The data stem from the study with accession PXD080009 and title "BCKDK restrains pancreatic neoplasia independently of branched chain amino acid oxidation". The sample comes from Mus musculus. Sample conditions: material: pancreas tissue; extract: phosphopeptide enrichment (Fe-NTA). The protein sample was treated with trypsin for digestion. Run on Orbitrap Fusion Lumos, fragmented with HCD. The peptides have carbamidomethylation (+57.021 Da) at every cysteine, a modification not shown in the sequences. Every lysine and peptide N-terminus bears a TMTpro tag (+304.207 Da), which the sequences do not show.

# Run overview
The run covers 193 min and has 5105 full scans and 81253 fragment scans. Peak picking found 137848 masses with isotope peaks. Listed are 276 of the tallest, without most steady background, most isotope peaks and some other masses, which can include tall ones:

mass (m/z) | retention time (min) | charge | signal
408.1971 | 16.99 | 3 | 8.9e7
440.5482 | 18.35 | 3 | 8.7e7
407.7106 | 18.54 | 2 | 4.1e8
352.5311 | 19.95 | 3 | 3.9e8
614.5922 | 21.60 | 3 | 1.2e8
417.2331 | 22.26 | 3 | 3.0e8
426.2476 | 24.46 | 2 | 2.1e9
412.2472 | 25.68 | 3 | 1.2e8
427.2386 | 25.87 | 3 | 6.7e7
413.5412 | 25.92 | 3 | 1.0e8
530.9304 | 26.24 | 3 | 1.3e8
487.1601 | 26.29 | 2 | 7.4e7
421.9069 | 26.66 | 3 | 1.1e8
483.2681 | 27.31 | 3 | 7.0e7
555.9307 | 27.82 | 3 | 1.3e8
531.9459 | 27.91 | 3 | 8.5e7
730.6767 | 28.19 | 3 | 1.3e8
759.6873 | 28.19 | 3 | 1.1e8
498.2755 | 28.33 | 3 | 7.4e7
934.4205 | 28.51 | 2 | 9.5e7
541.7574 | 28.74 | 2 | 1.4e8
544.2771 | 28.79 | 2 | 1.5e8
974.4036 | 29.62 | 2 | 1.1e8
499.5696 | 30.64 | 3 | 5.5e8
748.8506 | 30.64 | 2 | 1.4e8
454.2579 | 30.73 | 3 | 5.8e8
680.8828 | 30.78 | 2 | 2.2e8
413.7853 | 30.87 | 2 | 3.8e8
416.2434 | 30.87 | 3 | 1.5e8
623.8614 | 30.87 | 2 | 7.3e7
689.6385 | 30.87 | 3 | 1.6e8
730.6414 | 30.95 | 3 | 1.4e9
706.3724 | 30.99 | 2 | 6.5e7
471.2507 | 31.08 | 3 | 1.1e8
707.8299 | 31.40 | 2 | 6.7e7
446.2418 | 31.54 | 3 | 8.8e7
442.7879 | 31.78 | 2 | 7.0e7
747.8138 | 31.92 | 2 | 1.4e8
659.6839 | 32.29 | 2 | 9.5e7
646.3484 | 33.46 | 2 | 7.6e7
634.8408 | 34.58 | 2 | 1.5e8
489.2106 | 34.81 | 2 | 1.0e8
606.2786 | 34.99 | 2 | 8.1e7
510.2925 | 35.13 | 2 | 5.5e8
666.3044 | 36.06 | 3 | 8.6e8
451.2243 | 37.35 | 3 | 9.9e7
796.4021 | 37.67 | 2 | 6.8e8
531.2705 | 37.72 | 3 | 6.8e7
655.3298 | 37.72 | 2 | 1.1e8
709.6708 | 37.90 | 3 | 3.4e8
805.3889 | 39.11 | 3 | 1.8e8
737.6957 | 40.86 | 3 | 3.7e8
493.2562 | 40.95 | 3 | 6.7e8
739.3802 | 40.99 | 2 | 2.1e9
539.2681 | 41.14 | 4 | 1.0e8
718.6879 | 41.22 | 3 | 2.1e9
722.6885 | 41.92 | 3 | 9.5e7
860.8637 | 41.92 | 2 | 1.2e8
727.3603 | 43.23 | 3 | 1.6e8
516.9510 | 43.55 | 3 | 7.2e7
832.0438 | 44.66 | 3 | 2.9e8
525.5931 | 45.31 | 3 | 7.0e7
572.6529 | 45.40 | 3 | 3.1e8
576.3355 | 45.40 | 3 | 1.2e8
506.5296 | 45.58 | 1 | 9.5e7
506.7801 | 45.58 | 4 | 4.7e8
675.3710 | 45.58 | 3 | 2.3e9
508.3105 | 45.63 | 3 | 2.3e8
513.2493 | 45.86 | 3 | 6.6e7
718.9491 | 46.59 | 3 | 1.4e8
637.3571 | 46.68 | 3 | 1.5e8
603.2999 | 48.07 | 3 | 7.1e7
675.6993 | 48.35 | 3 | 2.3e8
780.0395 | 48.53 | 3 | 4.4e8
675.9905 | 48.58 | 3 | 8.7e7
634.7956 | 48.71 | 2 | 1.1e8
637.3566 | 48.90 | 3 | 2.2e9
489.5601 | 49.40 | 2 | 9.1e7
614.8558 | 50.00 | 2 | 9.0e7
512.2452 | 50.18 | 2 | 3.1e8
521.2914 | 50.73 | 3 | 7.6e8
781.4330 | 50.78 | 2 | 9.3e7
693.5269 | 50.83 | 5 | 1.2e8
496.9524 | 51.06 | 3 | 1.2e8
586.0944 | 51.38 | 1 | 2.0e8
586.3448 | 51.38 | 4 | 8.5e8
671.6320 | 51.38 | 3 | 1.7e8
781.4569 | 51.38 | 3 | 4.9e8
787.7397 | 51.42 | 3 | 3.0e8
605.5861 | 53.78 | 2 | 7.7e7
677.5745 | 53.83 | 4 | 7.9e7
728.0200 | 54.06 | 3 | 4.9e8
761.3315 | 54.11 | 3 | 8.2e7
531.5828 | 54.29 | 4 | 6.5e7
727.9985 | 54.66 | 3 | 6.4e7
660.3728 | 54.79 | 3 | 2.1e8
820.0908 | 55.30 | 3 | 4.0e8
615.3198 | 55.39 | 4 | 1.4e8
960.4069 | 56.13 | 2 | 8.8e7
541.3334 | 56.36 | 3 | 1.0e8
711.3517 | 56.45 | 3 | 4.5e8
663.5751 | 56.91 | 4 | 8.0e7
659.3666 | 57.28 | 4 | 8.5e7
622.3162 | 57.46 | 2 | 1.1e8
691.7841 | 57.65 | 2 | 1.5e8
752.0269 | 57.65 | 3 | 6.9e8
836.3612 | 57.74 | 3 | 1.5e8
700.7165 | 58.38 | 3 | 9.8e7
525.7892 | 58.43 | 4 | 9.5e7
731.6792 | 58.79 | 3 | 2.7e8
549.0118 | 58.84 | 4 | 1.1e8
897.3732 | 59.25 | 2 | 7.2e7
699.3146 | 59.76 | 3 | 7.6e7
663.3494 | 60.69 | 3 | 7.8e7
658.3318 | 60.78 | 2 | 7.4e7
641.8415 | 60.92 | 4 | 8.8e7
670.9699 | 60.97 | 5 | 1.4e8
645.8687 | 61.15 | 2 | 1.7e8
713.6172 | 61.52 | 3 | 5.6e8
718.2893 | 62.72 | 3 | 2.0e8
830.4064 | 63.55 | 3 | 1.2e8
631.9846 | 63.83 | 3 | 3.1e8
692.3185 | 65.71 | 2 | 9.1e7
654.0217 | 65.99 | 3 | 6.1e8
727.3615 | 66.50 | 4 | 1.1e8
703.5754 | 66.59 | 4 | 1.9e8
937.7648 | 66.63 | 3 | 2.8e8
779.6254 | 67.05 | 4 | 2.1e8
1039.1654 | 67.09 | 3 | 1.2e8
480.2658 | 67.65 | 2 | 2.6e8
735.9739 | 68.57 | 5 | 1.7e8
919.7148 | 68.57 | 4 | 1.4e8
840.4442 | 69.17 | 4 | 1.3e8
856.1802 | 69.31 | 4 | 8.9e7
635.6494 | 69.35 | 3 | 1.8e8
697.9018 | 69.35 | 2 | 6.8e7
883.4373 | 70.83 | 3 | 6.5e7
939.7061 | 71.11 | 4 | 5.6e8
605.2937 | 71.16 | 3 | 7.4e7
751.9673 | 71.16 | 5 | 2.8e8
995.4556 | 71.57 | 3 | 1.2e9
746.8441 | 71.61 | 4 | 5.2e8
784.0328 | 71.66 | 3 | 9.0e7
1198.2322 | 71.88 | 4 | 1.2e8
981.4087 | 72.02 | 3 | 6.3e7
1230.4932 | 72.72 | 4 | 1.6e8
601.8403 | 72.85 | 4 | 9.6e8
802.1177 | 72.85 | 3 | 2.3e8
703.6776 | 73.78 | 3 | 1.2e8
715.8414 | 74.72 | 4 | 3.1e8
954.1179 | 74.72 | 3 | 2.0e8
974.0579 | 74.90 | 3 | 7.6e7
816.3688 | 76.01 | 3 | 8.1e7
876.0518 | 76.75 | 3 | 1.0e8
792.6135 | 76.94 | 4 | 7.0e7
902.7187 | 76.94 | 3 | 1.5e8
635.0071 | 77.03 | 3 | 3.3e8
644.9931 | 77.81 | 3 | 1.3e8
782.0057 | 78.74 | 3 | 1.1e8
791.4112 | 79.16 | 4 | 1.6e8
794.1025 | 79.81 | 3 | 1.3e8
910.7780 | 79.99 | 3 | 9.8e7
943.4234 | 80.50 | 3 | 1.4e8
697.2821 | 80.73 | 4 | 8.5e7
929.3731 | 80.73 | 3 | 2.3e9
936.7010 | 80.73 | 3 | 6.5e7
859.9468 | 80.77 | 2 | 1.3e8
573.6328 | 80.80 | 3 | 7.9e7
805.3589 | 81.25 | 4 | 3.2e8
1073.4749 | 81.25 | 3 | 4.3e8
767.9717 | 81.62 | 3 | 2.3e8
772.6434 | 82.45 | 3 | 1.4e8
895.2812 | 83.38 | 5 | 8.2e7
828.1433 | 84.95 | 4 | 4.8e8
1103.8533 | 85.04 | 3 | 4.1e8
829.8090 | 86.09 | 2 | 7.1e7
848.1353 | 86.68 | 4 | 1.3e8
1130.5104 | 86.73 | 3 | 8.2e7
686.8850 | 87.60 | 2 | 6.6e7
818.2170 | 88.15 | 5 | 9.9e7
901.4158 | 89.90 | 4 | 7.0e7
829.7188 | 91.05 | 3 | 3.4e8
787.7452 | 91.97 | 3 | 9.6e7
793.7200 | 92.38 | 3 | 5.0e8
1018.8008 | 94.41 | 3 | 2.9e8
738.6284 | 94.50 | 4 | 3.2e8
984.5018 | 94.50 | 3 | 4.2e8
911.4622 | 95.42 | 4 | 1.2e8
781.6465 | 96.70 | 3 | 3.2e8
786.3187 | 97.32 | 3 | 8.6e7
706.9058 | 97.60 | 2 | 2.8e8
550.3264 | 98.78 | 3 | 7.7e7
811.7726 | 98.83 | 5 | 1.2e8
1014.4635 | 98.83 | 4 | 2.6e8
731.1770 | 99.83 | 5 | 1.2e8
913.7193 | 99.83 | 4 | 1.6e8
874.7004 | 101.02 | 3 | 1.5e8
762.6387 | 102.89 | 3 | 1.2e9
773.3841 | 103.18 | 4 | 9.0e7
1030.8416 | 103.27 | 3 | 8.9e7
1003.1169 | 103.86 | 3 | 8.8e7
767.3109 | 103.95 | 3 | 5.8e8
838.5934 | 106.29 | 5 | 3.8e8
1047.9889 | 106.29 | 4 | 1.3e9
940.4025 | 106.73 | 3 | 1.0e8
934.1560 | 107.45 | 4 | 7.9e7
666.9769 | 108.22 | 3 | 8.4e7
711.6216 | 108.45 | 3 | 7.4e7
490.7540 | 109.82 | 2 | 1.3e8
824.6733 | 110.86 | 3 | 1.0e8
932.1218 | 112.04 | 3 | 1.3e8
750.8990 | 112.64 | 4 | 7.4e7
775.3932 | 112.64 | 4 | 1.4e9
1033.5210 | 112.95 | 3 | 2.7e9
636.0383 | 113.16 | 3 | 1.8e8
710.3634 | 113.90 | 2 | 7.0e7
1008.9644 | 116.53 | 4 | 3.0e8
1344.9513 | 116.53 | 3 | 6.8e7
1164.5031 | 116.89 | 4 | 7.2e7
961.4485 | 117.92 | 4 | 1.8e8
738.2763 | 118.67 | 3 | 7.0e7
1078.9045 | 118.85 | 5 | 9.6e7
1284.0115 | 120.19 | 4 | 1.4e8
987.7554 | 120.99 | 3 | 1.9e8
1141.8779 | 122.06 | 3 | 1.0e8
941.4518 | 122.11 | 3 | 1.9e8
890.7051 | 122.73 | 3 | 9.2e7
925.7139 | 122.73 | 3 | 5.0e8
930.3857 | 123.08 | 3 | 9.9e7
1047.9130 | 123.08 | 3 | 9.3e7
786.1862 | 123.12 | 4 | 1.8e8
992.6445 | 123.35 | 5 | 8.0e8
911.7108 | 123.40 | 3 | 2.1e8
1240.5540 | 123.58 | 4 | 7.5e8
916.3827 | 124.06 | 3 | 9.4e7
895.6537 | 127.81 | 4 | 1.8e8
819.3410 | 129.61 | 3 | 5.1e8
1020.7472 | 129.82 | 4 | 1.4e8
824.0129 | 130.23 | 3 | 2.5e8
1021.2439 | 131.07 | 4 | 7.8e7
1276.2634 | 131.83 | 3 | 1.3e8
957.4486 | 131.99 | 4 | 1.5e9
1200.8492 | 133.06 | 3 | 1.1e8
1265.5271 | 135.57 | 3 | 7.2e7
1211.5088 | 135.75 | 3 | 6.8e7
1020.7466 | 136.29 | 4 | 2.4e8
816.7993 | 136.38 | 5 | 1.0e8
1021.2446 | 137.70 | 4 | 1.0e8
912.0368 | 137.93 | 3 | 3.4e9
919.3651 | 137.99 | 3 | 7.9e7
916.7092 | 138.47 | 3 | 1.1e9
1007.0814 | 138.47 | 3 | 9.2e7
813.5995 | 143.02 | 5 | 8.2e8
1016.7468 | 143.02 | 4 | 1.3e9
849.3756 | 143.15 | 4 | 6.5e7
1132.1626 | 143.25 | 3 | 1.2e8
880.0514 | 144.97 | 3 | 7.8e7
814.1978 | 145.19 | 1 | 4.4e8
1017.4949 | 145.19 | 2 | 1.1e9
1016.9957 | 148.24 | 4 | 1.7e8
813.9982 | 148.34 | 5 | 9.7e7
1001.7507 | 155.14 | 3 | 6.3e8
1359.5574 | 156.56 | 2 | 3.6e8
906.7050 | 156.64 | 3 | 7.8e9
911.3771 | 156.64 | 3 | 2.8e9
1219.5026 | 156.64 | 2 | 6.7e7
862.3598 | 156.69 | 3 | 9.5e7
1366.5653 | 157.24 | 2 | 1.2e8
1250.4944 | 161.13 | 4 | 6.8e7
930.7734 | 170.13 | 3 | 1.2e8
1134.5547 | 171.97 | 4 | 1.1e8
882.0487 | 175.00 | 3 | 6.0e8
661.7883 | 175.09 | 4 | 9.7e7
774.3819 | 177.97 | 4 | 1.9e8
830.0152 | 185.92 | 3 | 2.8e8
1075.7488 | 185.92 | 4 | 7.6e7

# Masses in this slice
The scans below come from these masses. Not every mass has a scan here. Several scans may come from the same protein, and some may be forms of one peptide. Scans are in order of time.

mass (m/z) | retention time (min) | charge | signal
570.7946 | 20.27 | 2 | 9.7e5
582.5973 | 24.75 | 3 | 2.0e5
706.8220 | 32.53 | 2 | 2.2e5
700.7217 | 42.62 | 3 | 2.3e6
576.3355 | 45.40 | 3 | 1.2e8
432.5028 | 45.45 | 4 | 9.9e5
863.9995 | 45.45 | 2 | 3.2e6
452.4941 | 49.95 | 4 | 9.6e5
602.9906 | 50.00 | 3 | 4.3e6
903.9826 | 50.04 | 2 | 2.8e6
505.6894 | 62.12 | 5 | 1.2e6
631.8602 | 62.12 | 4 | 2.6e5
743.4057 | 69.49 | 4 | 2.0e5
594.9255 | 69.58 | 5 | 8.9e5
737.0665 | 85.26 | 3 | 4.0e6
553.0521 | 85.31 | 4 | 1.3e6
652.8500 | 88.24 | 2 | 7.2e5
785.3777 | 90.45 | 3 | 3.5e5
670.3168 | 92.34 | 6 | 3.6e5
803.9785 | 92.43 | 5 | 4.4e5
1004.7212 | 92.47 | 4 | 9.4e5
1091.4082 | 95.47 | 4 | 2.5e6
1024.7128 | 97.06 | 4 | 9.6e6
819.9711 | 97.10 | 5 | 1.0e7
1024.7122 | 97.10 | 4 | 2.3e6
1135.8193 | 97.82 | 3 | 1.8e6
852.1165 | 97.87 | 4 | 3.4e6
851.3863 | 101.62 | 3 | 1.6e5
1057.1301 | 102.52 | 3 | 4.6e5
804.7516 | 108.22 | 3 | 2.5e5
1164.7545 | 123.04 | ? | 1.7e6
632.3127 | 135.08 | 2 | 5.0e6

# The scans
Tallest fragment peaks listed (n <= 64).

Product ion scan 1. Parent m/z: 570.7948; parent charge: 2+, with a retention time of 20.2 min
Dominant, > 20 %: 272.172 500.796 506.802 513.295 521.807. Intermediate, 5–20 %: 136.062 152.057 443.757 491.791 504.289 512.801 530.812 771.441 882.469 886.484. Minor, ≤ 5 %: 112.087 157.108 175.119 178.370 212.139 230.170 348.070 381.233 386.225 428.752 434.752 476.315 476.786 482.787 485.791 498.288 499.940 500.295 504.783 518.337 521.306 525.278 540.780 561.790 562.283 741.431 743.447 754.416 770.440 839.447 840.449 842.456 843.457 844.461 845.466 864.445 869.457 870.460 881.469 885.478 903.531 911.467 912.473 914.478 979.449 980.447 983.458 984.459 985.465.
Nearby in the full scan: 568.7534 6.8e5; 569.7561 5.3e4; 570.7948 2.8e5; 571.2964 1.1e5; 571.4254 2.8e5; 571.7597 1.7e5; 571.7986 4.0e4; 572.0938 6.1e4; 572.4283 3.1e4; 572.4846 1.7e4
Best candidate: GRPSS[+79.9663]PR [0.90]
Source protein: RelA-associated inhibitor (Ppp1r13l, Q5I1X5) (or a close relative)
Fragment matches: precursor-H3PO4++ = 521.807; y2 = 272.172; b5-H3PO4 = 771.441; y1 = 175.119; b5-H3PO4++ = 386.225; y5-H3PO4 = 525.278; b2 = 518.337; precursor-NH3++ = 562.283; b6-H3PO4++ = 434.752; imm. R-NH3 = 112.087; precursor-H2O++ = 561.790; y1-H2O = 157.108

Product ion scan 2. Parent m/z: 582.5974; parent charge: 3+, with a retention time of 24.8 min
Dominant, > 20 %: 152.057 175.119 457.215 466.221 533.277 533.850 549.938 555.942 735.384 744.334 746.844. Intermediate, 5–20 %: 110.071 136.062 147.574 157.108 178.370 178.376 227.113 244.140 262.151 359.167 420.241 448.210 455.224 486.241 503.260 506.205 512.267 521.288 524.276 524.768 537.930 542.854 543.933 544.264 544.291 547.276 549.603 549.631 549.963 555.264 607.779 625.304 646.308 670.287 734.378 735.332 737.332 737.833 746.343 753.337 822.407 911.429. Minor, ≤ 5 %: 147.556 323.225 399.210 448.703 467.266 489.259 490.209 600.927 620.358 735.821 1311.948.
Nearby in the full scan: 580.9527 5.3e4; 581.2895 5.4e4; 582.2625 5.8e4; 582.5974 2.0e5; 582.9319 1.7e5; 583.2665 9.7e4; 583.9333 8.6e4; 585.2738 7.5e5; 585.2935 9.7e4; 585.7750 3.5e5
Best candidate: ESVDSRDS[+79.9663]SHSR [0.90] / ESVDSRDSS[+79.9663]HSR [0.10]
Source protein: Thyroid hormone receptor-associated protein 3 (Thrap3, Q569Z6)
Fragment matches (first sequence): precursor-H3PO4+++ = 549.938; y8-H3PO4++ = 457.215; b4 = 735.384; y1 = 175.119; y2-H2O = 244.140; y5-H3PO4 = 555.264; y8++ = 506.205; b7++ = 547.276; y4 = 486.241; b2 = 521.288; y2 = 262.151; y6-H3PO4 = 670.287; b9-H3PO4++ = 625.304; imm. H = 110.071; int. DSR = 359.167; y11-H3PO4++ = 607.779; y1-H2O = 157.108; y3 = 399.210; b3 = 620.358

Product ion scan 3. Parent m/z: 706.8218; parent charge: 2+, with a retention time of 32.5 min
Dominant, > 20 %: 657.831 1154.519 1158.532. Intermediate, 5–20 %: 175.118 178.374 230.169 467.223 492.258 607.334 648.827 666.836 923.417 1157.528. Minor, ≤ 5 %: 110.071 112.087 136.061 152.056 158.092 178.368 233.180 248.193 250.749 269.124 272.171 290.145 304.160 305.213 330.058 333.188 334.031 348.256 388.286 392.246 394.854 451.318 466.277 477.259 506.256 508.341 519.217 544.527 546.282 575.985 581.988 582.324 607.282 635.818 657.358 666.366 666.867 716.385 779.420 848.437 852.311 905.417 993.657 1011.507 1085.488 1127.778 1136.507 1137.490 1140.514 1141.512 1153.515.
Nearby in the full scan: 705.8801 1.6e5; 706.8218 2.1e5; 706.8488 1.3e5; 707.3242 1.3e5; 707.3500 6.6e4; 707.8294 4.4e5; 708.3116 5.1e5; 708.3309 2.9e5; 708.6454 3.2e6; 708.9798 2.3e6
Best candidate: SSQTAS[+79.9663]YER [0.98]
Source protein: RelA-associated inhibitor (Ppp1r13l, Q5I1X5)
Fragment matches: precursor-H3PO4++ = 657.831; y1 = 175.118; b3 = 607.334; y3 = 467.223; y8-H3PO4 = 923.417; b1 = 392.246; b5 = 779.420; intact tag = 305.213; b6-H3PO4 = 848.437; y1-NH3 = 158.092; b7-H3PO4 = 1011.507; y2 = 304.160; imm. R-NH3 = 112.087; y5-H3PO4 = 607.282

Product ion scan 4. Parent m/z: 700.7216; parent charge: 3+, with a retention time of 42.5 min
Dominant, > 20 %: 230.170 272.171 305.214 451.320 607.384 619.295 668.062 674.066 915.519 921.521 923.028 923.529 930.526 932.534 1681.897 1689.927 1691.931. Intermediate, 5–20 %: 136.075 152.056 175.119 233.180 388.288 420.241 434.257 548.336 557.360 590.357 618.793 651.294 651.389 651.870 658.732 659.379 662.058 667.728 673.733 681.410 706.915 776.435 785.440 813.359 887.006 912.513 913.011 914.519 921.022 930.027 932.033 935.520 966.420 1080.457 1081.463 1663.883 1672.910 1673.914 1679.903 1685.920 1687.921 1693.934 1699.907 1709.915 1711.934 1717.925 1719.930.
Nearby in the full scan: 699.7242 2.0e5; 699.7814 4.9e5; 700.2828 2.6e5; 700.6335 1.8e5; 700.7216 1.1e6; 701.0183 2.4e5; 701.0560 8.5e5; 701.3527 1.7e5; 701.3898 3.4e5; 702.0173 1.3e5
Best candidate: ERS[+79.9663]TEKTEK [0.80] / ERST[+79.9663]EKTEK [0.15]
Source protein: Thyroid hormone receptor-associated protein 3 (Thrap3, Q569Z6)
Fragment matches (first sequence): precursor-H3PO4+++ = 668.062; y1 = 451.320; intact tag = 305.214; b2 = 590.357; y3 = 681.410; b3-H3PO4 = 659.379; b1 = 434.257; b8-H3PO4++ = 776.435; y7-H3PO4++ = 706.915; y4++ = 557.360

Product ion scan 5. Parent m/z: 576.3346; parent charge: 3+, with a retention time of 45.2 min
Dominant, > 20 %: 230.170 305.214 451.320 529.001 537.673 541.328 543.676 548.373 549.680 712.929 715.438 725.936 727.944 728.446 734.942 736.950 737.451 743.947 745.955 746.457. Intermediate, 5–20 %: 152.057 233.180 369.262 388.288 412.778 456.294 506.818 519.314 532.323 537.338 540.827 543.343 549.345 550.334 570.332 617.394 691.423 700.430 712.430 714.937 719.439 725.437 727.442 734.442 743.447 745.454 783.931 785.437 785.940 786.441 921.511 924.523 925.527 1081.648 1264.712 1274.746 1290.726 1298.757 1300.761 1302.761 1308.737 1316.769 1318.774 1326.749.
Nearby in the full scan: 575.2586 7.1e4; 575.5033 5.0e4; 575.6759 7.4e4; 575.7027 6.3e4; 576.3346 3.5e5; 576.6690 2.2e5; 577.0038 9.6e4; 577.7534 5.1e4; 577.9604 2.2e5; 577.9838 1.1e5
Best candidate: KSSTS[+79.9663]PK [0.99]
Source protein: Thyroid hormone receptor-associated protein 3 (Thrap3, Q569Z6)
Fragment matches: y2 = 548.373; b5-H3PO4++ = 541.328; precursor-H3PO4+++ = 543.676; y1 = 451.320; intact tag = 305.214; y3-H3PO4 = 617.394; b3++ = 456.294; b1++ = 369.262; b5-H3PO4 = 1081.648; b4++ = 506.818; precursor-H2O+++ = 570.332; b2++ = 412.778

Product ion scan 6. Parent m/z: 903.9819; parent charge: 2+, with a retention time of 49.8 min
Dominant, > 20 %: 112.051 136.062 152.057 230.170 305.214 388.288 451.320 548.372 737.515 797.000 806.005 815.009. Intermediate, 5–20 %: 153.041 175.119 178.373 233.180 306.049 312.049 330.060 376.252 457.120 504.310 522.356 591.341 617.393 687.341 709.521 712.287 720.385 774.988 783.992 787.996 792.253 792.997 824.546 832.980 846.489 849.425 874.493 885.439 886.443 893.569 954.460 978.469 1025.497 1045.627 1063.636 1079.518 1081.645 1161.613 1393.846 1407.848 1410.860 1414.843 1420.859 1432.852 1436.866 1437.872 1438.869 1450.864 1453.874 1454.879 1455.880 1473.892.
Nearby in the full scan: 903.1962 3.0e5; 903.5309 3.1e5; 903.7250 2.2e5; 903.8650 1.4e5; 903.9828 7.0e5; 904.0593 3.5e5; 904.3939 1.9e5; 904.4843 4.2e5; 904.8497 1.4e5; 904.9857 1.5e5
Best candidate: KSS[+79.9663]TS[+79.9663]PK [0.75] / KSST[+79.9663]S[+79.9663]PK [0.20]
Source protein: Thyroid hormone receptor-associated protein 3 (Thrap3, Q569Z6)
Fragment matches (first sequence): y2 = 548.372; b1 = 737.515; intact tag = 305.214; y1 = 451.320; b3-H3PO4 = 893.569; a1 = 709.521; b2 = 824.546; y5-H3PO4 13C = 886.443; y5-H3PO4 = 885.439; y3-H3PO4 = 617.393; b5-H3PO4 = 1161.613

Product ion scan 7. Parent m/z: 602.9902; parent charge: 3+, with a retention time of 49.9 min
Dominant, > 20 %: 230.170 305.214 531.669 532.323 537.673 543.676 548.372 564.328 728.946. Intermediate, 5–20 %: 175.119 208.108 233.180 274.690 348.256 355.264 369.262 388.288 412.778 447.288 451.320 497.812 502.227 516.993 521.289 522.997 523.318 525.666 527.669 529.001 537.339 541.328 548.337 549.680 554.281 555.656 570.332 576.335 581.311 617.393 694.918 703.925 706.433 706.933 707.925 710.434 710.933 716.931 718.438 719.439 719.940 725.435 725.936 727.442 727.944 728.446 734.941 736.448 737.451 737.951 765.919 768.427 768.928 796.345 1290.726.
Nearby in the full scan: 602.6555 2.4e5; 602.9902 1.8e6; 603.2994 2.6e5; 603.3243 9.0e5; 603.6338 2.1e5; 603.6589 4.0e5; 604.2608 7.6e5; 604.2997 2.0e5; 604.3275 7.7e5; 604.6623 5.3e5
Compared with scan 5, the neutral mass is about 79.97 Da heavier. Recurring here: that scan's b1++, b2++, y1 and y2.
Best candidate: KSS[+79.9663]TS[+79.9663]PK [0.95]
Source protein: Thyroid hormone receptor-associated protein 3 (Thrap3, Q569Z6)
Fragment matches: y2 = 548.372; intact tag = 305.214; y1 = 451.320; b3-H3PO4++ = 447.288; precursor-H3PO4+++ = 570.332; y4-H3PO4 = 718.438; b1++ = 369.262; b5-H3PO4++ = 581.311; b2++ = 412.778; y2++ = 274.690; y3-H3PO4 = 617.393; b4-H3PO4++ = 497.812

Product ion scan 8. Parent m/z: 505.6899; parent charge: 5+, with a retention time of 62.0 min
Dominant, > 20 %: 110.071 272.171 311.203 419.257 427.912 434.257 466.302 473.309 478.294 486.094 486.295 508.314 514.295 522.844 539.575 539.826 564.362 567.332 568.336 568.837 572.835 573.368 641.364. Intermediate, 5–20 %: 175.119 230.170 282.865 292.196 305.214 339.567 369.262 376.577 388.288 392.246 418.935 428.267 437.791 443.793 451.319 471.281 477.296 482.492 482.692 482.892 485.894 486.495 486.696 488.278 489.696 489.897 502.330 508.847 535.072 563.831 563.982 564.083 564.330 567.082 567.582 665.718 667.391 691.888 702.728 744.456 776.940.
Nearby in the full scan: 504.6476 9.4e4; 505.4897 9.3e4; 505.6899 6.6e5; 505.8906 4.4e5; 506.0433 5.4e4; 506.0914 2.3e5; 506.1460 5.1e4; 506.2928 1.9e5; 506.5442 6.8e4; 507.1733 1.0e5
Best candidate: KHGLTHEELKS[+79.9663]PR [0.99]
Source protein: Thyroid hormone receptor-associated protein 3 (Thrap3, Q569Z6)
Fragment matches: precursor-H3PO4^5 = 486.094; y2 = 272.171; precursor-H3PO4^5 13C = 486.295; y7-H3PO4++ = 572.835; b5++ = 573.368; b3++ = 466.302; b4++ = 522.844; imm. H = 110.071; y8-H3PO4++ = 641.364; b3+++ = 311.203; b8+++ = 514.295; y6-H3PO4++ = 508.314; b5-H2O++ = 564.362; y1 = 175.119; b1++ = 369.262; b7+++ = 471.281; y9-H3PO4++ = 691.888; intact tag = 305.214; b2+++ = 292.196; precursor-H3PO4^5 13C2 = 486.495; b2++ = 437.791; b6+++ = 428.267; y11-H3PO4++ = 776.940; precursor-H3PO4^5 13C3 = 486.696; y5-H3PO4++ = 443.793

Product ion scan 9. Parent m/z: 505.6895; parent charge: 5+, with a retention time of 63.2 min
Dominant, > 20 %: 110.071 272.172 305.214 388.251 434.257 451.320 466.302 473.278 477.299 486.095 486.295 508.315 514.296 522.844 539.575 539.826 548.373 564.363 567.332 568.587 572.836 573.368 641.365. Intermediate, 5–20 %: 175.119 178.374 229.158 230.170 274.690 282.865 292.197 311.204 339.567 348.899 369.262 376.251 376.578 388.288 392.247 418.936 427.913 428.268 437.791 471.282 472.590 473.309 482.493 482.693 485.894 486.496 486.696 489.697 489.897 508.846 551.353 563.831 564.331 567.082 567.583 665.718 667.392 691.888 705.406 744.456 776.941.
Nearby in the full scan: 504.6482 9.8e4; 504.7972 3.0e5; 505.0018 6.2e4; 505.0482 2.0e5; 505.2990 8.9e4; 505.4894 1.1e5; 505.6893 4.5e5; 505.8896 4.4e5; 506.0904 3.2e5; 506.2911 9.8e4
Same precursor as scan 8. Recurring here: that scan's b3+++, b4++, b5++, b6+++, b7+++, b8+++, y1 and y2.
Best candidate: KHGLTHEELKS[+79.9663]PR [0.98]
Source protein: Thyroid hormone receptor-associated protein 3 (Thrap3, Q569Z6)
Fragment matches: y2 = 272.172; precursor-H3PO4^5 = 486.095; precursor-H3PO4^5 13C = 486.295; y7-H3PO4++ = 572.836; b5++ = 573.368; b4++ = 522.844; imm. H = 110.071; b3++ = 466.302; b8+++ = 514.296; y6-H3PO4++ = 508.315; y8-H3PO4++ = 641.365; intact tag = 305.214; b5-H2O++ = 564.363; y1 = 175.119; b1++ = 369.262; b7+++ = 471.282; b2++ = 437.791; b3+++ = 311.204; precursor-H3PO4^5 13C2 = 486.496; y11-H3PO4++ = 776.941; y9-H3PO4++ = 691.888; precursor-H3PO4^5 13C3 = 486.696; b2+++ = 292.197; b6+++ = 428.268; b4+++ = 348.899

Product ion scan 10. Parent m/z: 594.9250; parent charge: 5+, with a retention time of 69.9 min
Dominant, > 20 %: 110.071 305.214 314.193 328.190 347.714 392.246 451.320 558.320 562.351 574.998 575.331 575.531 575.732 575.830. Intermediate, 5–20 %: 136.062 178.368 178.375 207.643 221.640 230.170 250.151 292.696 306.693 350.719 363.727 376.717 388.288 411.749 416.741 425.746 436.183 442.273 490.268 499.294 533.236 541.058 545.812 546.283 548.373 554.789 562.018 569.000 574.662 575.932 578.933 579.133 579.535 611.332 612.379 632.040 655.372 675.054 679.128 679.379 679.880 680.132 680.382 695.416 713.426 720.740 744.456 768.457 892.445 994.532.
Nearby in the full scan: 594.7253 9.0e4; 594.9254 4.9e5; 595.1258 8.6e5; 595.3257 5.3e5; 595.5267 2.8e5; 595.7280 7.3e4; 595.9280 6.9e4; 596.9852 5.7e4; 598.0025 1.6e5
Best candidate: HGLTHEELKS[+79.9663]PREPGYK [0.99]
Source protein: Thyroid hormone receptor-associated protein 3 (Thrap3, Q569Z6)
Fragment matches: y7++ = 575.830; precursor-H3PO4^5 = 575.331; y1 = 451.320; precursor-H3PO4^5 13C = 575.531; precursor-H3PO4^5 13C2 = 575.732; imm. H = 110.071; intact tag = 305.214; b4 = 713.426; b3 = 612.379; b7++ = 554.789; y4 = 768.457; b6++ = 490.268; b2 = 499.294; b1++ = 221.640; b2++ = 250.151; b1 = 442.273; b5++ = 425.746; b4-H2O = 695.416; b8++ = 611.332; precursor-H3PO4^5 13C3 = 575.932; b5-H2O++ = 416.741; b3++ = 306.693

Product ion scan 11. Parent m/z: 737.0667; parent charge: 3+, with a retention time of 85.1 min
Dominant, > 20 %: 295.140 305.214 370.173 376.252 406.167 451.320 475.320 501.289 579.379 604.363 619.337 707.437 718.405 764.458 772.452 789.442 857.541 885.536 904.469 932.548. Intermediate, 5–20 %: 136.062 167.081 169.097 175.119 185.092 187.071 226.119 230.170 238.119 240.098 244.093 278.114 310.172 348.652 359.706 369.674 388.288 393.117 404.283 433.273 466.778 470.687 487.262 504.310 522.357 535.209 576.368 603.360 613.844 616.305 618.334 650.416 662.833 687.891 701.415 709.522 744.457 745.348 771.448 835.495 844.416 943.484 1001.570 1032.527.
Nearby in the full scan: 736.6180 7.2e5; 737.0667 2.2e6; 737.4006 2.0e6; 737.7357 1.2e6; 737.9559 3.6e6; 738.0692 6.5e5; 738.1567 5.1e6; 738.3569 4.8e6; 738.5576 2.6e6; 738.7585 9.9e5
Best candidate: AVEPALPQS[+79.9663]PAGGAGAK [0.99]
Source protein: Ribosome biogenesis protein SLX9 homolog (Slx9, P58468)
Fragment matches: b3 = 604.363; b5 = 772.452; b6 = 885.536; y3 = 579.379; y6 = 764.458; y1 = 451.320; b2 = 475.320; b1 = 376.252; y9-H3PO4++ = 501.289; intact tag = 305.214; y8 = 932.548; y5 = 707.437; a6 = 857.541; y4 = 650.416; int. PQ = 226.119; a5 = 744.457; y2 = 522.357; int. PQS[+79.9663] = 393.117; y7 = 835.495; b4 = 701.415; y8++ = 466.778; int. PA = 169.097; y9-H3PO4 = 1001.570; y11++ = 662.833; a3 = 576.368; y11-H3PO4++ = 613.844

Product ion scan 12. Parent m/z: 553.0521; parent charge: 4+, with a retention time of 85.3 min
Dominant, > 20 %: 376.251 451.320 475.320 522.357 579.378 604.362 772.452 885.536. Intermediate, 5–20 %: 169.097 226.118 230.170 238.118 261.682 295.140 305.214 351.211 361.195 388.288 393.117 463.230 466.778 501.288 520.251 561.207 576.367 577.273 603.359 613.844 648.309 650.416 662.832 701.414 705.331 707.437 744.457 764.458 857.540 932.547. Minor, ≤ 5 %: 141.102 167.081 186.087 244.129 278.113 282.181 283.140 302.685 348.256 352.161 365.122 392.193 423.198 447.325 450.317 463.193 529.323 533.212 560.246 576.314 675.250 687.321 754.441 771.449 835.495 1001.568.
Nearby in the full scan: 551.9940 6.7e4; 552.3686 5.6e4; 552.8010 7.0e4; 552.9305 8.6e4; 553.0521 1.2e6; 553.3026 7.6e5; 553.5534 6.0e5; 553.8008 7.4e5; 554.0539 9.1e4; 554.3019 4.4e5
Same neutral mass as scan 11, at another charge and at about the same time. Recurring here: scan 11's y3, y4, y5, y6, y7, y8, y8++ and y11++.
Best candidate: AVEPALPQS[+79.9663]PAGGAGAK [0.99]
Source protein: Ribosome biogenesis protein SLX9 homolog (Slx9, P58468)
Fragment matches: b3 = 604.362; y1 = 451.320; b5 = 772.452; y3 = 579.378; b6 = 885.536; b2 = 475.320; b1 = 376.251; y2 = 522.357; y6 = 764.458; y9-H3PO4++ = 501.288; int. PQS[+79.9663] = 393.117; int. PQ = 226.118; a5 = 744.457; y11++ = 662.832; y8 = 932.547; y5 = 707.437; intact tag = 305.214; int. PA = 169.097; y4 = 650.416; y11-H3PO4++ = 613.844; y2++ = 261.682; b4 = 701.414; a6 = 857.540; int. PQS[+79.9663]PA = 561.207; a3 = 576.367; y8++ = 466.778; int. PA-CO = 141.102; y7 = 835.495; b5-H2O = 754.441; a1 = 348.256; int. PAGG = 283.140; a2 = 447.325; int. AGG = 186.087; int. PAL = 282.181; y9-H3PO4 = 1001.568

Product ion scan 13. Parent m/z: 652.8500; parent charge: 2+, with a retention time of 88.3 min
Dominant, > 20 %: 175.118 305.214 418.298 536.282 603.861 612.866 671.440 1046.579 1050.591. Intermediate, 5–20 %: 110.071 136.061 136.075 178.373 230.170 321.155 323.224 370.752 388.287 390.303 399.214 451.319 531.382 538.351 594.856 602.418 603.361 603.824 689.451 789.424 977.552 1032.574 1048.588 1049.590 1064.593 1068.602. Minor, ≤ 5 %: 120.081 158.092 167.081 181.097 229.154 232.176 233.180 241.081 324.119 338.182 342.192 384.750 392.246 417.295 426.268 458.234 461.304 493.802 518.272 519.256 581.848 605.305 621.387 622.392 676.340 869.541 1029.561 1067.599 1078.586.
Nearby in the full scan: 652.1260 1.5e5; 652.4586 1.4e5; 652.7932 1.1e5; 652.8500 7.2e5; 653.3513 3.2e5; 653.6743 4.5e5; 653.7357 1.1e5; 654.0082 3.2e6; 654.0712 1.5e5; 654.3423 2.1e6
Best candidate: LLAS[+79.9663]PTYR [0.99]
Source protein: Ribosome biogenesis protein SLX9 homolog (Slx9, P58468)
Fragment matches: precursor-H3PO4++ = 603.861; y4 = 536.282; intact tag = 305.214; b1 = 418.298; b4-H3PO4 = 671.440; y1 = 175.118; b2 = 531.382; b3 = 602.418; imm. Y = 136.075; y7-H3PO4 = 789.424; a1 = 390.303; y2-NH3 = 321.155; y1-NH3 = 158.092; y2 = 338.182; y4-NH3 = 519.256; b6-H3PO4 = 869.541; y4-H2O = 518.272; y6-H3PO4 = 676.340; y5-H3PO4 = 605.305

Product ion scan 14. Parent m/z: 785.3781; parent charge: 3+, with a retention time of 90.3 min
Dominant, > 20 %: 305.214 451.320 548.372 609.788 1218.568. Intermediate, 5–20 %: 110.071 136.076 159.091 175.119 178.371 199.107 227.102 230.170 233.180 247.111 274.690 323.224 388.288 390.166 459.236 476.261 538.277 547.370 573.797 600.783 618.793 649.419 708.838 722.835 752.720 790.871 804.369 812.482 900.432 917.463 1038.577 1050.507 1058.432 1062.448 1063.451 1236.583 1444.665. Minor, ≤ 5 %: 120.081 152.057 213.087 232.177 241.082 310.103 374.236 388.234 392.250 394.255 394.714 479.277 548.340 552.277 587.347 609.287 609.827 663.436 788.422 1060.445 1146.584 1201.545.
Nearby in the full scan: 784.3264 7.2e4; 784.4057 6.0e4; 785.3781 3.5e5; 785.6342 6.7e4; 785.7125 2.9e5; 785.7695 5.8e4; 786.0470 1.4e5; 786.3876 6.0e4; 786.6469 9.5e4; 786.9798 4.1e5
Best candidate: S[+79.9663]REEEWDPEYTPK [0.99]
Source protein: Thyroid hormone receptor-associated protein 3 (Thrap3, Q569Z6)
Fragment matches: y2 = 548.372; b7-H3PO4++ = 609.788; b7-H3PO4 = 1218.568; y1 = 451.320; intact tag = 305.214; b9-H3PO4++ = 722.835; y6 = 1038.577; y2++ = 274.690; y3 = 649.419; imm. Y = 136.076; int. PE = 227.102; y4 = 812.482; b5-H3PO4++ = 459.236; int. TP = 199.107; b5-H3PO4 = 917.463; precursor-H3PO4+++ = 752.720; y10-NH3++ = 790.871; b10-H3PO4++ = 804.369; b9-H3PO4 = 1444.665; int. PEY = 390.166; imm. W = 159.091; b4-H3PO4++ = 394.714; int. DP = 213.087; b4-H3PO4 = 788.422; b6-H3PO4++ = 552.277

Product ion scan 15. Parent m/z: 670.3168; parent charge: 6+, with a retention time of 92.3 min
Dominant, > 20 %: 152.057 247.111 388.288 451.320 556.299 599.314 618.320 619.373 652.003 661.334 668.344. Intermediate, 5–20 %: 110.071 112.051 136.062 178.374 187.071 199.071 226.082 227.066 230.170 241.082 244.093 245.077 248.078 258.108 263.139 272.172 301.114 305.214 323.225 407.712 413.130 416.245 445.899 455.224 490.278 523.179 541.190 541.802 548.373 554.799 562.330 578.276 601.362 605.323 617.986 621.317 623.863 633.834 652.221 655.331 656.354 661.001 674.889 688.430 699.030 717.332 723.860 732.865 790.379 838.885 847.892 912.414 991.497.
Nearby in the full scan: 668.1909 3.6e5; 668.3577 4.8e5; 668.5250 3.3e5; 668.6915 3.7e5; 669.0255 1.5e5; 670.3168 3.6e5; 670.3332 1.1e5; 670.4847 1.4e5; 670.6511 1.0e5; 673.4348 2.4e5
Best candidate: WAHDKFSGEEGEIEDDES[+79.9663]GTENREEK with an M+1 precursor [0.95] / WAHDKFSGEEGEIEDDESGT[+79.9663]ENREEK with an M+1 precursor [0.05]
Source protein: Thyroid hormone receptor-associated protein 3 (Thrap3, Q569Z6)
Fragment matches (first sequence): b12+++ = 661.334; y1 = 451.320; b11+++ = 618.320; b9+++ = 556.299; b10+++ = 599.314; y9-H3PO4++ = 668.344; y8++ = 633.834; intact tag = 305.214; y12-H3PO4++ = 847.892; y10-H3PO4++ = 732.865; b12++ = 991.497; y11-H3PO4++ = 790.379; y5++ = 490.278; imm. H = 110.071; int. EN = 244.093; y6++ = 554.799; b5++ = 623.863; y13-H3PO4++ = 912.414; b13+++ = 699.030; y7++ = 605.323; int. ED = 245.077; y9++ = 717.332; b2 = 562.330; b5+++ = 416.245; int. GE = 187.071; int. EN-H2O = 226.082; int. ED-H2O = 227.066; b4++ = 407.712

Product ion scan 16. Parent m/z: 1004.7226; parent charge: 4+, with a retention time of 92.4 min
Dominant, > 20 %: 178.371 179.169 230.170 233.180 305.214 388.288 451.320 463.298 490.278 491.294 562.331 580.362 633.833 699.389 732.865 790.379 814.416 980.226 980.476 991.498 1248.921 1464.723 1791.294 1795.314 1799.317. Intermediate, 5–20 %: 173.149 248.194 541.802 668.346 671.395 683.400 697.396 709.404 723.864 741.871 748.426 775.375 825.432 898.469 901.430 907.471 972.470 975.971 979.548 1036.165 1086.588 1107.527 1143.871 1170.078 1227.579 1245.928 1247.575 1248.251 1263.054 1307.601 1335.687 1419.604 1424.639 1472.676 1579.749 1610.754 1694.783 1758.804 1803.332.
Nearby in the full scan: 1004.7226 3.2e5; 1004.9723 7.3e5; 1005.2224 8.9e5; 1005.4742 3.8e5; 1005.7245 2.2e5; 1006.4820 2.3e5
Best candidate: WAHDKFSGEEGEIEDDES[+79.9663]GTENREEK [0.90] / WAHDKFSGEEGEIEDDESGT[+79.9663]ENREEK [0.10]
Source protein: Thyroid hormone receptor-associated protein 3 (Thrap3, Q569Z6)
Fragment matches (first sequence): b4 = 814.416; b1 = 491.294; y10-H3PO4++ = 732.865; precursor-H3PO4++++ 13C = 980.476; y1 = 451.320; intact tag = 305.214; b2 = 562.331; y11-H3PO4++ = 790.379; a1 = 463.298; precursor-H3PO4++++ = 980.226; b12++ = 991.498; y5++ = 490.278; y8++ = 633.833; y2 = 580.362; b3 = 699.389; y10-H3PO4 = 1464.723; a3 = 671.395; b16++ = 1227.579; y11-H3PO4 = 1579.749; y5 = 979.548; b6++ = 697.396; y20-H3PO4++ = 1263.054; y3 = 709.404; b10++ = 898.469; y9-H3PO4 = 1335.687; b9-NH3++ = 825.432; y9-H3PO4++ = 668.346; y12-H3PO4 = 1694.783; b15++ = 1170.078

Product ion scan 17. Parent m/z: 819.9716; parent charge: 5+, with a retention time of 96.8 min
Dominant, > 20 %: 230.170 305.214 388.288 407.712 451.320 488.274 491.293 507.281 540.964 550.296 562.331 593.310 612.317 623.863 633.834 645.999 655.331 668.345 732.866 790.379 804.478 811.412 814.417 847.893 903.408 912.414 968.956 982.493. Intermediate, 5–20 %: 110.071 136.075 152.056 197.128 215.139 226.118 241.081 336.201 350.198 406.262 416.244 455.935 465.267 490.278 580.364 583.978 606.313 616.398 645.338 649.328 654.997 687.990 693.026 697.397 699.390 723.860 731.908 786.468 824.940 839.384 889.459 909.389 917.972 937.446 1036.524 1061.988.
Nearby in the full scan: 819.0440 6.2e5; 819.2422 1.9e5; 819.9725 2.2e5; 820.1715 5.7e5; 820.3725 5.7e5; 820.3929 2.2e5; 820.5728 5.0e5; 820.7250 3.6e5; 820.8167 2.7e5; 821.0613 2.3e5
Compared with scan 16, the neutral mass is about 79.96 Da heavier. The peaks in common include scan 16's b2, b3, b4, b6++, y1, y2, y5++ and y8++.
Best candidate: WAHDKFS[+79.9663]GEEGEIEDDES[+79.9663]GTENREEK [0.90] / WAHDKFS[+79.9663]GEEGEIEDDESGT[+79.9663]ENREEK [0.10]
Source protein: Thyroid hormone receptor-associated protein 3 (Thrap3, Q569Z6)
Fragment matches (first sequence): y12-H3PO4++ = 847.893; y13-H3PO4++ = 912.414; y10-H3PO4++ = 732.866; y11-H3PO4++ = 790.379; b12-H3PO4++ = 982.493; b2 = 562.331; y1 = 451.320; b4++ = 407.712; y8++ = 633.834; b5++ = 623.863; y9-H3PO4++ = 668.345; intact tag = 305.214; y14-H3PO4++ = 968.956; b4 = 814.417; b1 = 491.293; imm. H = 110.071; y5++ = 490.278; b5+++ = 416.244; b12+++ = 687.990; y16-H3PO4++ = 1061.988; b9-H3PO4++ = 824.940; b6++ = 697.397; b3++ = 350.198; b6+++ = 465.267; y2 = 580.364; b7-H3PO4++ = 731.908; b3 = 699.390; b11-H3PO4++ = 917.972; b10-H3PO4++ = 889.459

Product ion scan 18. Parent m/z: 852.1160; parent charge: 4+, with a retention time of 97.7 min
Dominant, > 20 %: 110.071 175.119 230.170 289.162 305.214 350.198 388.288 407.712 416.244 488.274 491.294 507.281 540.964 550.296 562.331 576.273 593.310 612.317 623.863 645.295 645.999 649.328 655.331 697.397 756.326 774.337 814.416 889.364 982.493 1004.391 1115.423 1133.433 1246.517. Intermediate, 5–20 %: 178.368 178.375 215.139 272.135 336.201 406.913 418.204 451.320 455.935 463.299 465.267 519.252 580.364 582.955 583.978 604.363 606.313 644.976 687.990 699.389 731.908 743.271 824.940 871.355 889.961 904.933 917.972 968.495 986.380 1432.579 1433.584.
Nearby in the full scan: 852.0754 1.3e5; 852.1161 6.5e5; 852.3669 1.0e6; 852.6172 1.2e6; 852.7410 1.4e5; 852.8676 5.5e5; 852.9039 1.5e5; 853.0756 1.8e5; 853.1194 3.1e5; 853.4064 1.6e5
Compared with scan 16, the neutral mass is about 610.43 Da lighter. Shared peaks include scan 16's b1, b2, b3, b4 and b6++.
Best candidate: WAHDKFS[+79.9663]GEEGEIEDDES[+79.9663]GTENR [0.99]
Source protein: Thyroid hormone receptor-associated protein 3 (Thrap3, Q569Z6)
Fragment matches: y9-H3PO4 = 1004.391; y10-H3PO4 = 1133.433; y7-H3PO4 = 774.337; y8-H3PO4 = 889.364; b2 = 562.331; y2 = 289.162; y5 = 576.273; y6-H3PO4 = 645.295; b4++ = 407.712; b12-H3PO4++ = 982.493; b5++ = 623.863; b1 = 491.294; b5+++ = 416.244; b4 = 814.416; intact tag = 305.214; y11-H3PO4 = 1246.517; imm. H = 110.071; b3++ = 350.198; y1 = 175.119; b6++ = 697.397; b6+++ = 465.267; y3 = 418.204; b9-H3PO4++ = 824.940; b7-H3PO4++ = 731.908; b3 = 699.389; a1 = 463.299; y4 = 519.252; y13-H3PO4 13C = 1433.584; y13-H3PO4 = 1432.579; b12+++ = 687.990; b11-H3PO4++ = 917.972; b11+++ = 644.976; y2-NH3 = 272.135; y6 = 743.271; b9+++ = 582.955

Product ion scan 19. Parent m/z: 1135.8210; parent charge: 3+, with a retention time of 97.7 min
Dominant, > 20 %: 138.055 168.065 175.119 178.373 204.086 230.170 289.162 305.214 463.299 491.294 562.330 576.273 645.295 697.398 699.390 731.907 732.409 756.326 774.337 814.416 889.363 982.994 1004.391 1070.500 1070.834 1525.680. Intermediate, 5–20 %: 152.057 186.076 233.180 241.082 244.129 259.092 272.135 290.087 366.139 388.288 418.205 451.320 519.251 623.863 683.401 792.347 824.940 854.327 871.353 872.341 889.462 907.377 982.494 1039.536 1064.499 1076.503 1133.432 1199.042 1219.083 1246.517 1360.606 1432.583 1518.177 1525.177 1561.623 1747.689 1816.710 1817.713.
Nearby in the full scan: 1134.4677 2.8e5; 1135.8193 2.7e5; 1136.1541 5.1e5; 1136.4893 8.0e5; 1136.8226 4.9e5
Same neutral mass as scan 18, in a different charge state and at about the same time. Recurring here: scan 18's b4, b5++, b6++, y1, y2, y3, y4 and y5.
Best candidate: WAHDKFS[+79.9663]GEEGEIEDDES[+79.9663]GTENR [0.99]
Source protein: Thyroid hormone receptor-associated protein 3 (Thrap3, Q569Z6)
Fragment matches: y7-H3PO4 = 774.337; y8-H3PO4 = 889.363; b1 = 491.294; b4 = 814.416; y2 = 289.162; y5 = 576.273; b2 = 562.330; intact tag = 305.214; y1 = 175.119; a1 = 463.299; b7-H3PO4++ 13C = 732.409; y6-H3PO4 = 645.295; b6++ = 697.398; b12-H3PO4++ 13C = 982.994; b7-H3PO4++ = 731.907; y9-H3PO4 = 1004.391; b3 = 699.390; y13-H3PO4 = 1432.583; y11-H3PO4 = 1246.517; int. EE-H2O = 241.082; y10-H3PO4 = 1133.432; b5++ = 623.863; b12-H3PO4++ = 982.494; y2-NH3 = 272.135; int. EE = 259.092; b9-H3PO4++ = 824.940; y14-H3PO4 = 1561.623; y16-H3PO4 = 1747.689; y3 = 418.205; y4 = 519.251; b10-H3PO4++ = 889.462

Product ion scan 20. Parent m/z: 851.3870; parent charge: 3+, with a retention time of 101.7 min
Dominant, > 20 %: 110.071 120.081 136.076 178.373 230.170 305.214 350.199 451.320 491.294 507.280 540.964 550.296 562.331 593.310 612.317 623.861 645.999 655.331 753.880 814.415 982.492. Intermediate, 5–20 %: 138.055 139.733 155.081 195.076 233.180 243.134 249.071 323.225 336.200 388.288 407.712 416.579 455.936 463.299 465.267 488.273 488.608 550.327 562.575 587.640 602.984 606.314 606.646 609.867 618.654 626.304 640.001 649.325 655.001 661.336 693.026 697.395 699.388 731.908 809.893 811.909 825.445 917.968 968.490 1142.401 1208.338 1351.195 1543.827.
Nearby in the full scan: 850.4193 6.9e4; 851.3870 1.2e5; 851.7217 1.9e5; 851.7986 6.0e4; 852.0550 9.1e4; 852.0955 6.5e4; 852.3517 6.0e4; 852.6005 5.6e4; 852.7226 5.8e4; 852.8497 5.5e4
Against scan 18, the neutral mass is about 853.30 Da lighter. Recurring here: that scan's b1, b2, b3, b3++, b4, b4++, b5++ and b6++.
Best candidate: WAHDKFS[+79.9663]GEEGEIEDD [0.99]
Source protein: Thyroid hormone receptor-associated protein 3 (Thrap3, Q569Z6)
Fragment matches: intact tag = 305.214; b2 = 562.331; b4 = 814.415; b1 = 491.294; b5++ = 623.861; b12-H3PO4++ = 982.492; imm. H = 110.071; imm. F = 120.081; b3++ = 350.199; y2 = 249.071; a1 = 463.299; b11-H3PO4++ = 917.968; b3 = 699.388; b6++ = 697.395; b4++ = 407.712; b7-H3PO4++ = 731.908

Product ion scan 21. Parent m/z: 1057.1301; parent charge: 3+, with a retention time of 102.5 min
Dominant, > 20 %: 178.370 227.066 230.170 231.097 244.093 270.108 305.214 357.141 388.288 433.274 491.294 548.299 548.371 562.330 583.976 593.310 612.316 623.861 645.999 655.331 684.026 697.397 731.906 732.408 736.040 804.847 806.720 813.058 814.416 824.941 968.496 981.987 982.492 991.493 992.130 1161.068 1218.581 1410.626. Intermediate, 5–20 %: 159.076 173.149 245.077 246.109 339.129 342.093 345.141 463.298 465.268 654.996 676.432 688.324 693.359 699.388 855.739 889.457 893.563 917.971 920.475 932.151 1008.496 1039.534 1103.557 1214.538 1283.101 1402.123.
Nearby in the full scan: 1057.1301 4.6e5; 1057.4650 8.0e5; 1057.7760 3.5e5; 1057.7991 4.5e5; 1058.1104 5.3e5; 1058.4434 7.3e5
Against scan 18, this peptide measures about 236.07 Da lighter. The peaks in common include scan 18's b1, b2, b3, b4, b5++ and b6++.
Best candidate: WAHDKFS[+79.9663]GEEGEIEDDESGTEN [0.90]
Source protein: Thyroid hormone receptor-associated protein 3 (Thrap3, Q569Z6)
Fragment matches: b12-H3PO4++ = 982.492; b4 = 814.416; b1 = 491.294; y2-H2O = 244.093; b5++ = 623.861; b2 = 562.330; intact tag = 305.214; b9-H3PO4++ = 824.941; b6++ = 697.397; b7-H3PO4++ 13C = 732.408; b15-H3PO4++ = 1161.068; b7-H3PO4++ = 731.906; b16-H3PO4++ = 1218.581; b10-H3PO4++ = 889.457; b11-H3PO4++ = 917.971; a1 = 463.298; y2-NH3 = 245.077; b3 = 699.388; b14-H3PO4++ = 1103.557; int. SGT = 246.109; b17-H3PO4++ = 1283.101; y3-H2O = 345.141

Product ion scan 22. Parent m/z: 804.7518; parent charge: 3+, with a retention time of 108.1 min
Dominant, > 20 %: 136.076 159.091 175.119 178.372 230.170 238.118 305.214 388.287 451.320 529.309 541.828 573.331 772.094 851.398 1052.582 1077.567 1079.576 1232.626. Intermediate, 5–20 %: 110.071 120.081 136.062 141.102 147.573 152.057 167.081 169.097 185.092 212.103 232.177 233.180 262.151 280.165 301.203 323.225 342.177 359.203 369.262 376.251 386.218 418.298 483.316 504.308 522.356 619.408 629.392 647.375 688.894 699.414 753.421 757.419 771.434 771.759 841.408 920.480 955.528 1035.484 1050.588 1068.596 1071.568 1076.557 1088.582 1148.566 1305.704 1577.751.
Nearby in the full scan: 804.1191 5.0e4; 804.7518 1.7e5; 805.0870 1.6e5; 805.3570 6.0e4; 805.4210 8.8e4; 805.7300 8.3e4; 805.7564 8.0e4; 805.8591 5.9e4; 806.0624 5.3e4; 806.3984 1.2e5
Best candidate: KFS[+79.9663]EPNTYIDGLPSR [0.99]
Source protein: Actin filament-associated protein 1-like 2 (Afap1l2, Q5DTU0)
Fragment matches: y5 = 529.309; precursor-H3PO4+++ = 772.094; imm. Y = 136.076; intact tag = 305.214; y11 = 1232.626; y1 = 175.119; b4-H3PO4++ = 541.828; y3-NH3 = 342.177; b1++ = 369.262; y7 = 757.419; imm. F = 120.081; y3 = 359.203; b6-H3PO4++ = 647.375; y14-H3PO4 = 1577.751; y8 = 920.480; y2 = 262.151

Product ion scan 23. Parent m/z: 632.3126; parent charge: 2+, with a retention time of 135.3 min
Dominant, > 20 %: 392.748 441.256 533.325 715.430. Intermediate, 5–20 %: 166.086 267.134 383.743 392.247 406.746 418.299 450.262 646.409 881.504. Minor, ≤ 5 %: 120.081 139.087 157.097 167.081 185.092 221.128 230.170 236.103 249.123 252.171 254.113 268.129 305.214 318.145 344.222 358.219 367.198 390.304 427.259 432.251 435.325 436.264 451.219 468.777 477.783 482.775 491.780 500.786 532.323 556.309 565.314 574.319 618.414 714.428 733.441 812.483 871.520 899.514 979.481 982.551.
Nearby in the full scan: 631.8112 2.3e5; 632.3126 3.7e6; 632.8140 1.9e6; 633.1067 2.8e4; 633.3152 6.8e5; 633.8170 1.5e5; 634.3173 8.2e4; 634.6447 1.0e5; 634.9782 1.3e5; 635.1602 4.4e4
Best candidate: IDIS[+79.9663]PSTF [0.99]
Source protein: Thyroid hormone receptor-associated protein 3 (Thrap3, Q569Z6)
Fragment matches: b2 = 533.325; b4-H3PO4 = 715.430; b1 = 418.299; y2 = 267.134; y1 = 166.086; b3 = 646.409; imm. F = 120.081; y2-H2O = 249.123; a1 = 390.304; b6-H3PO4 = 899.514; intact tag = 305.214; y4 = 451.219; a3 = 618.414; b5-H3PO4 = 812.483; b6-H2O = 979.481

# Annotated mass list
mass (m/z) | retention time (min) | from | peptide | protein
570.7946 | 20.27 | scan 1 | GRPSS[+79.9663]PR | Ppp1r13l (or a close relative)
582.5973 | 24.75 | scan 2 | ESVDSRDS[+79.9663]SHSR (site uncertain) | Thrap3
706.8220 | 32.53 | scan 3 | SSQTAS[+79.9663]YER | Ppp1r13l
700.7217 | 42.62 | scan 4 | ERS[+79.9663]TEKTEK (site uncertain) | Thrap3
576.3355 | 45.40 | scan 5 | KSSTS[+79.9663]PK | Thrap3
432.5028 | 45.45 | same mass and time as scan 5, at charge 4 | KSSTS[+79.9663]PK | Thrap3
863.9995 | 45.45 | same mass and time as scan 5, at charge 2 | KSSTS[+79.9663]PK | Thrap3
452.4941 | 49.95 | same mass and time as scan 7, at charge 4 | KSS[+79.9663]TS[+79.9663]PK | Thrap3
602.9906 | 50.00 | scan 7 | KSS[+79.9663]TS[+79.9663]PK | Thrap3
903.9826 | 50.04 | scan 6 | KSS[+79.9663]TS[+79.9663]PK (site uncertain) | Thrap3
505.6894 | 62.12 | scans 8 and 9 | KHGLTHEELKS[+79.9663]PR | Thrap3
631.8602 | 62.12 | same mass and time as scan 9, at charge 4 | KHGLTHEELKS[+79.9663]PR | Thrap3
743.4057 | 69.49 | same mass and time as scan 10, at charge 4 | HGLTHEELKS[+79.9663]PREPGYK | Thrap3
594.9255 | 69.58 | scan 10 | HGLTHEELKS[+79.9663]PREPGYK | Thrap3
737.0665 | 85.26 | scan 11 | AVEPALPQS[+79.9663]PAGGAGAK | Slx9
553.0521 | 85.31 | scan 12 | AVEPALPQS[+79.9663]PAGGAGAK | Slx9
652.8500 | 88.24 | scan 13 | LLAS[+79.9663]PTYR | Slx9
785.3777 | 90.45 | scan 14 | S[+79.9663]REEEWDPEYTPK | Thrap3
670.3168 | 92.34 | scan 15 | WAHDKFSGEEGEIEDDES[+79.9663]GTENREEK with an M+1 precursor (site uncertain) | Thrap3
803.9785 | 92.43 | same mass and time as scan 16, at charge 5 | WAHDKFSGEEGEIEDDES[+79.9663]GTENREEK (site uncertain) | Thrap3
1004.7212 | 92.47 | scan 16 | WAHDKFSGEEGEIEDDES[+79.9663]GTENREEK (site uncertain) | Thrap3
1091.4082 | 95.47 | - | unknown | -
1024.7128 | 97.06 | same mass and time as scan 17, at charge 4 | WAHDKFS[+79.9663]GEEGEIEDDES[+79.9663]GTENREEK (site uncertain) | Thrap3
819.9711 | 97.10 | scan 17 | WAHDKFS[+79.9663]GEEGEIEDDES[+79.9663]GTENREEK (site uncertain) | Thrap3
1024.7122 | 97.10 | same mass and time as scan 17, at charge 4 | WAHDKFS[+79.9663]GEEGEIEDDES[+79.9663]GTENREEK (site uncertain) | Thrap3
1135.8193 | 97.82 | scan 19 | WAHDKFS[+79.9663]GEEGEIEDDES[+79.9663]GTENR | Thrap3
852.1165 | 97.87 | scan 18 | WAHDKFS[+79.9663]GEEGEIEDDES[+79.9663]GTENR | Thrap3
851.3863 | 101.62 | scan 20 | WAHDKFS[+79.9663]GEEGEIEDD | Thrap3
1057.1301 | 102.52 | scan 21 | WAHDKFS[+79.9663]GEEGEIEDDESGTEN | Thrap3
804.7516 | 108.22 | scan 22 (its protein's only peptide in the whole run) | KFS[+79.9663]EPNTYIDGLPSR | Afap1l2 (rests on one peptide)
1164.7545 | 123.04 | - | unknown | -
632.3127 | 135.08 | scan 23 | IDIS[+79.9663]PSTF | Thrap3

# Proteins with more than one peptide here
- Scans 1 and 3: 2 peptides of RelA-associated inhibitor (Ppp1r13l, Q5I1X5). These scans cover residues 116-122 and 262-270 of its 824 residues. 1 of the peptides could also come from a close relative.
- Scans 2, 4, 5, 6, 7, 8, 9, 10, 14, 15, 16, 17, 18, 19, 20, 21 and 23: 11 peptides of Thyroid hormone receptor-associated protein 3 (Thrap3, Q569Z6). These scans cover residues 676-683, 685-702, 736-756, 860-872 and 911-943 of its 951 residues.
- Scans 11, 12 and 13: 2 peptides of Ribosome biogenesis protein SLX9 homolog (Slx9, P58468). These scans cover residues 30-46 and 189-196 of its 219 residues.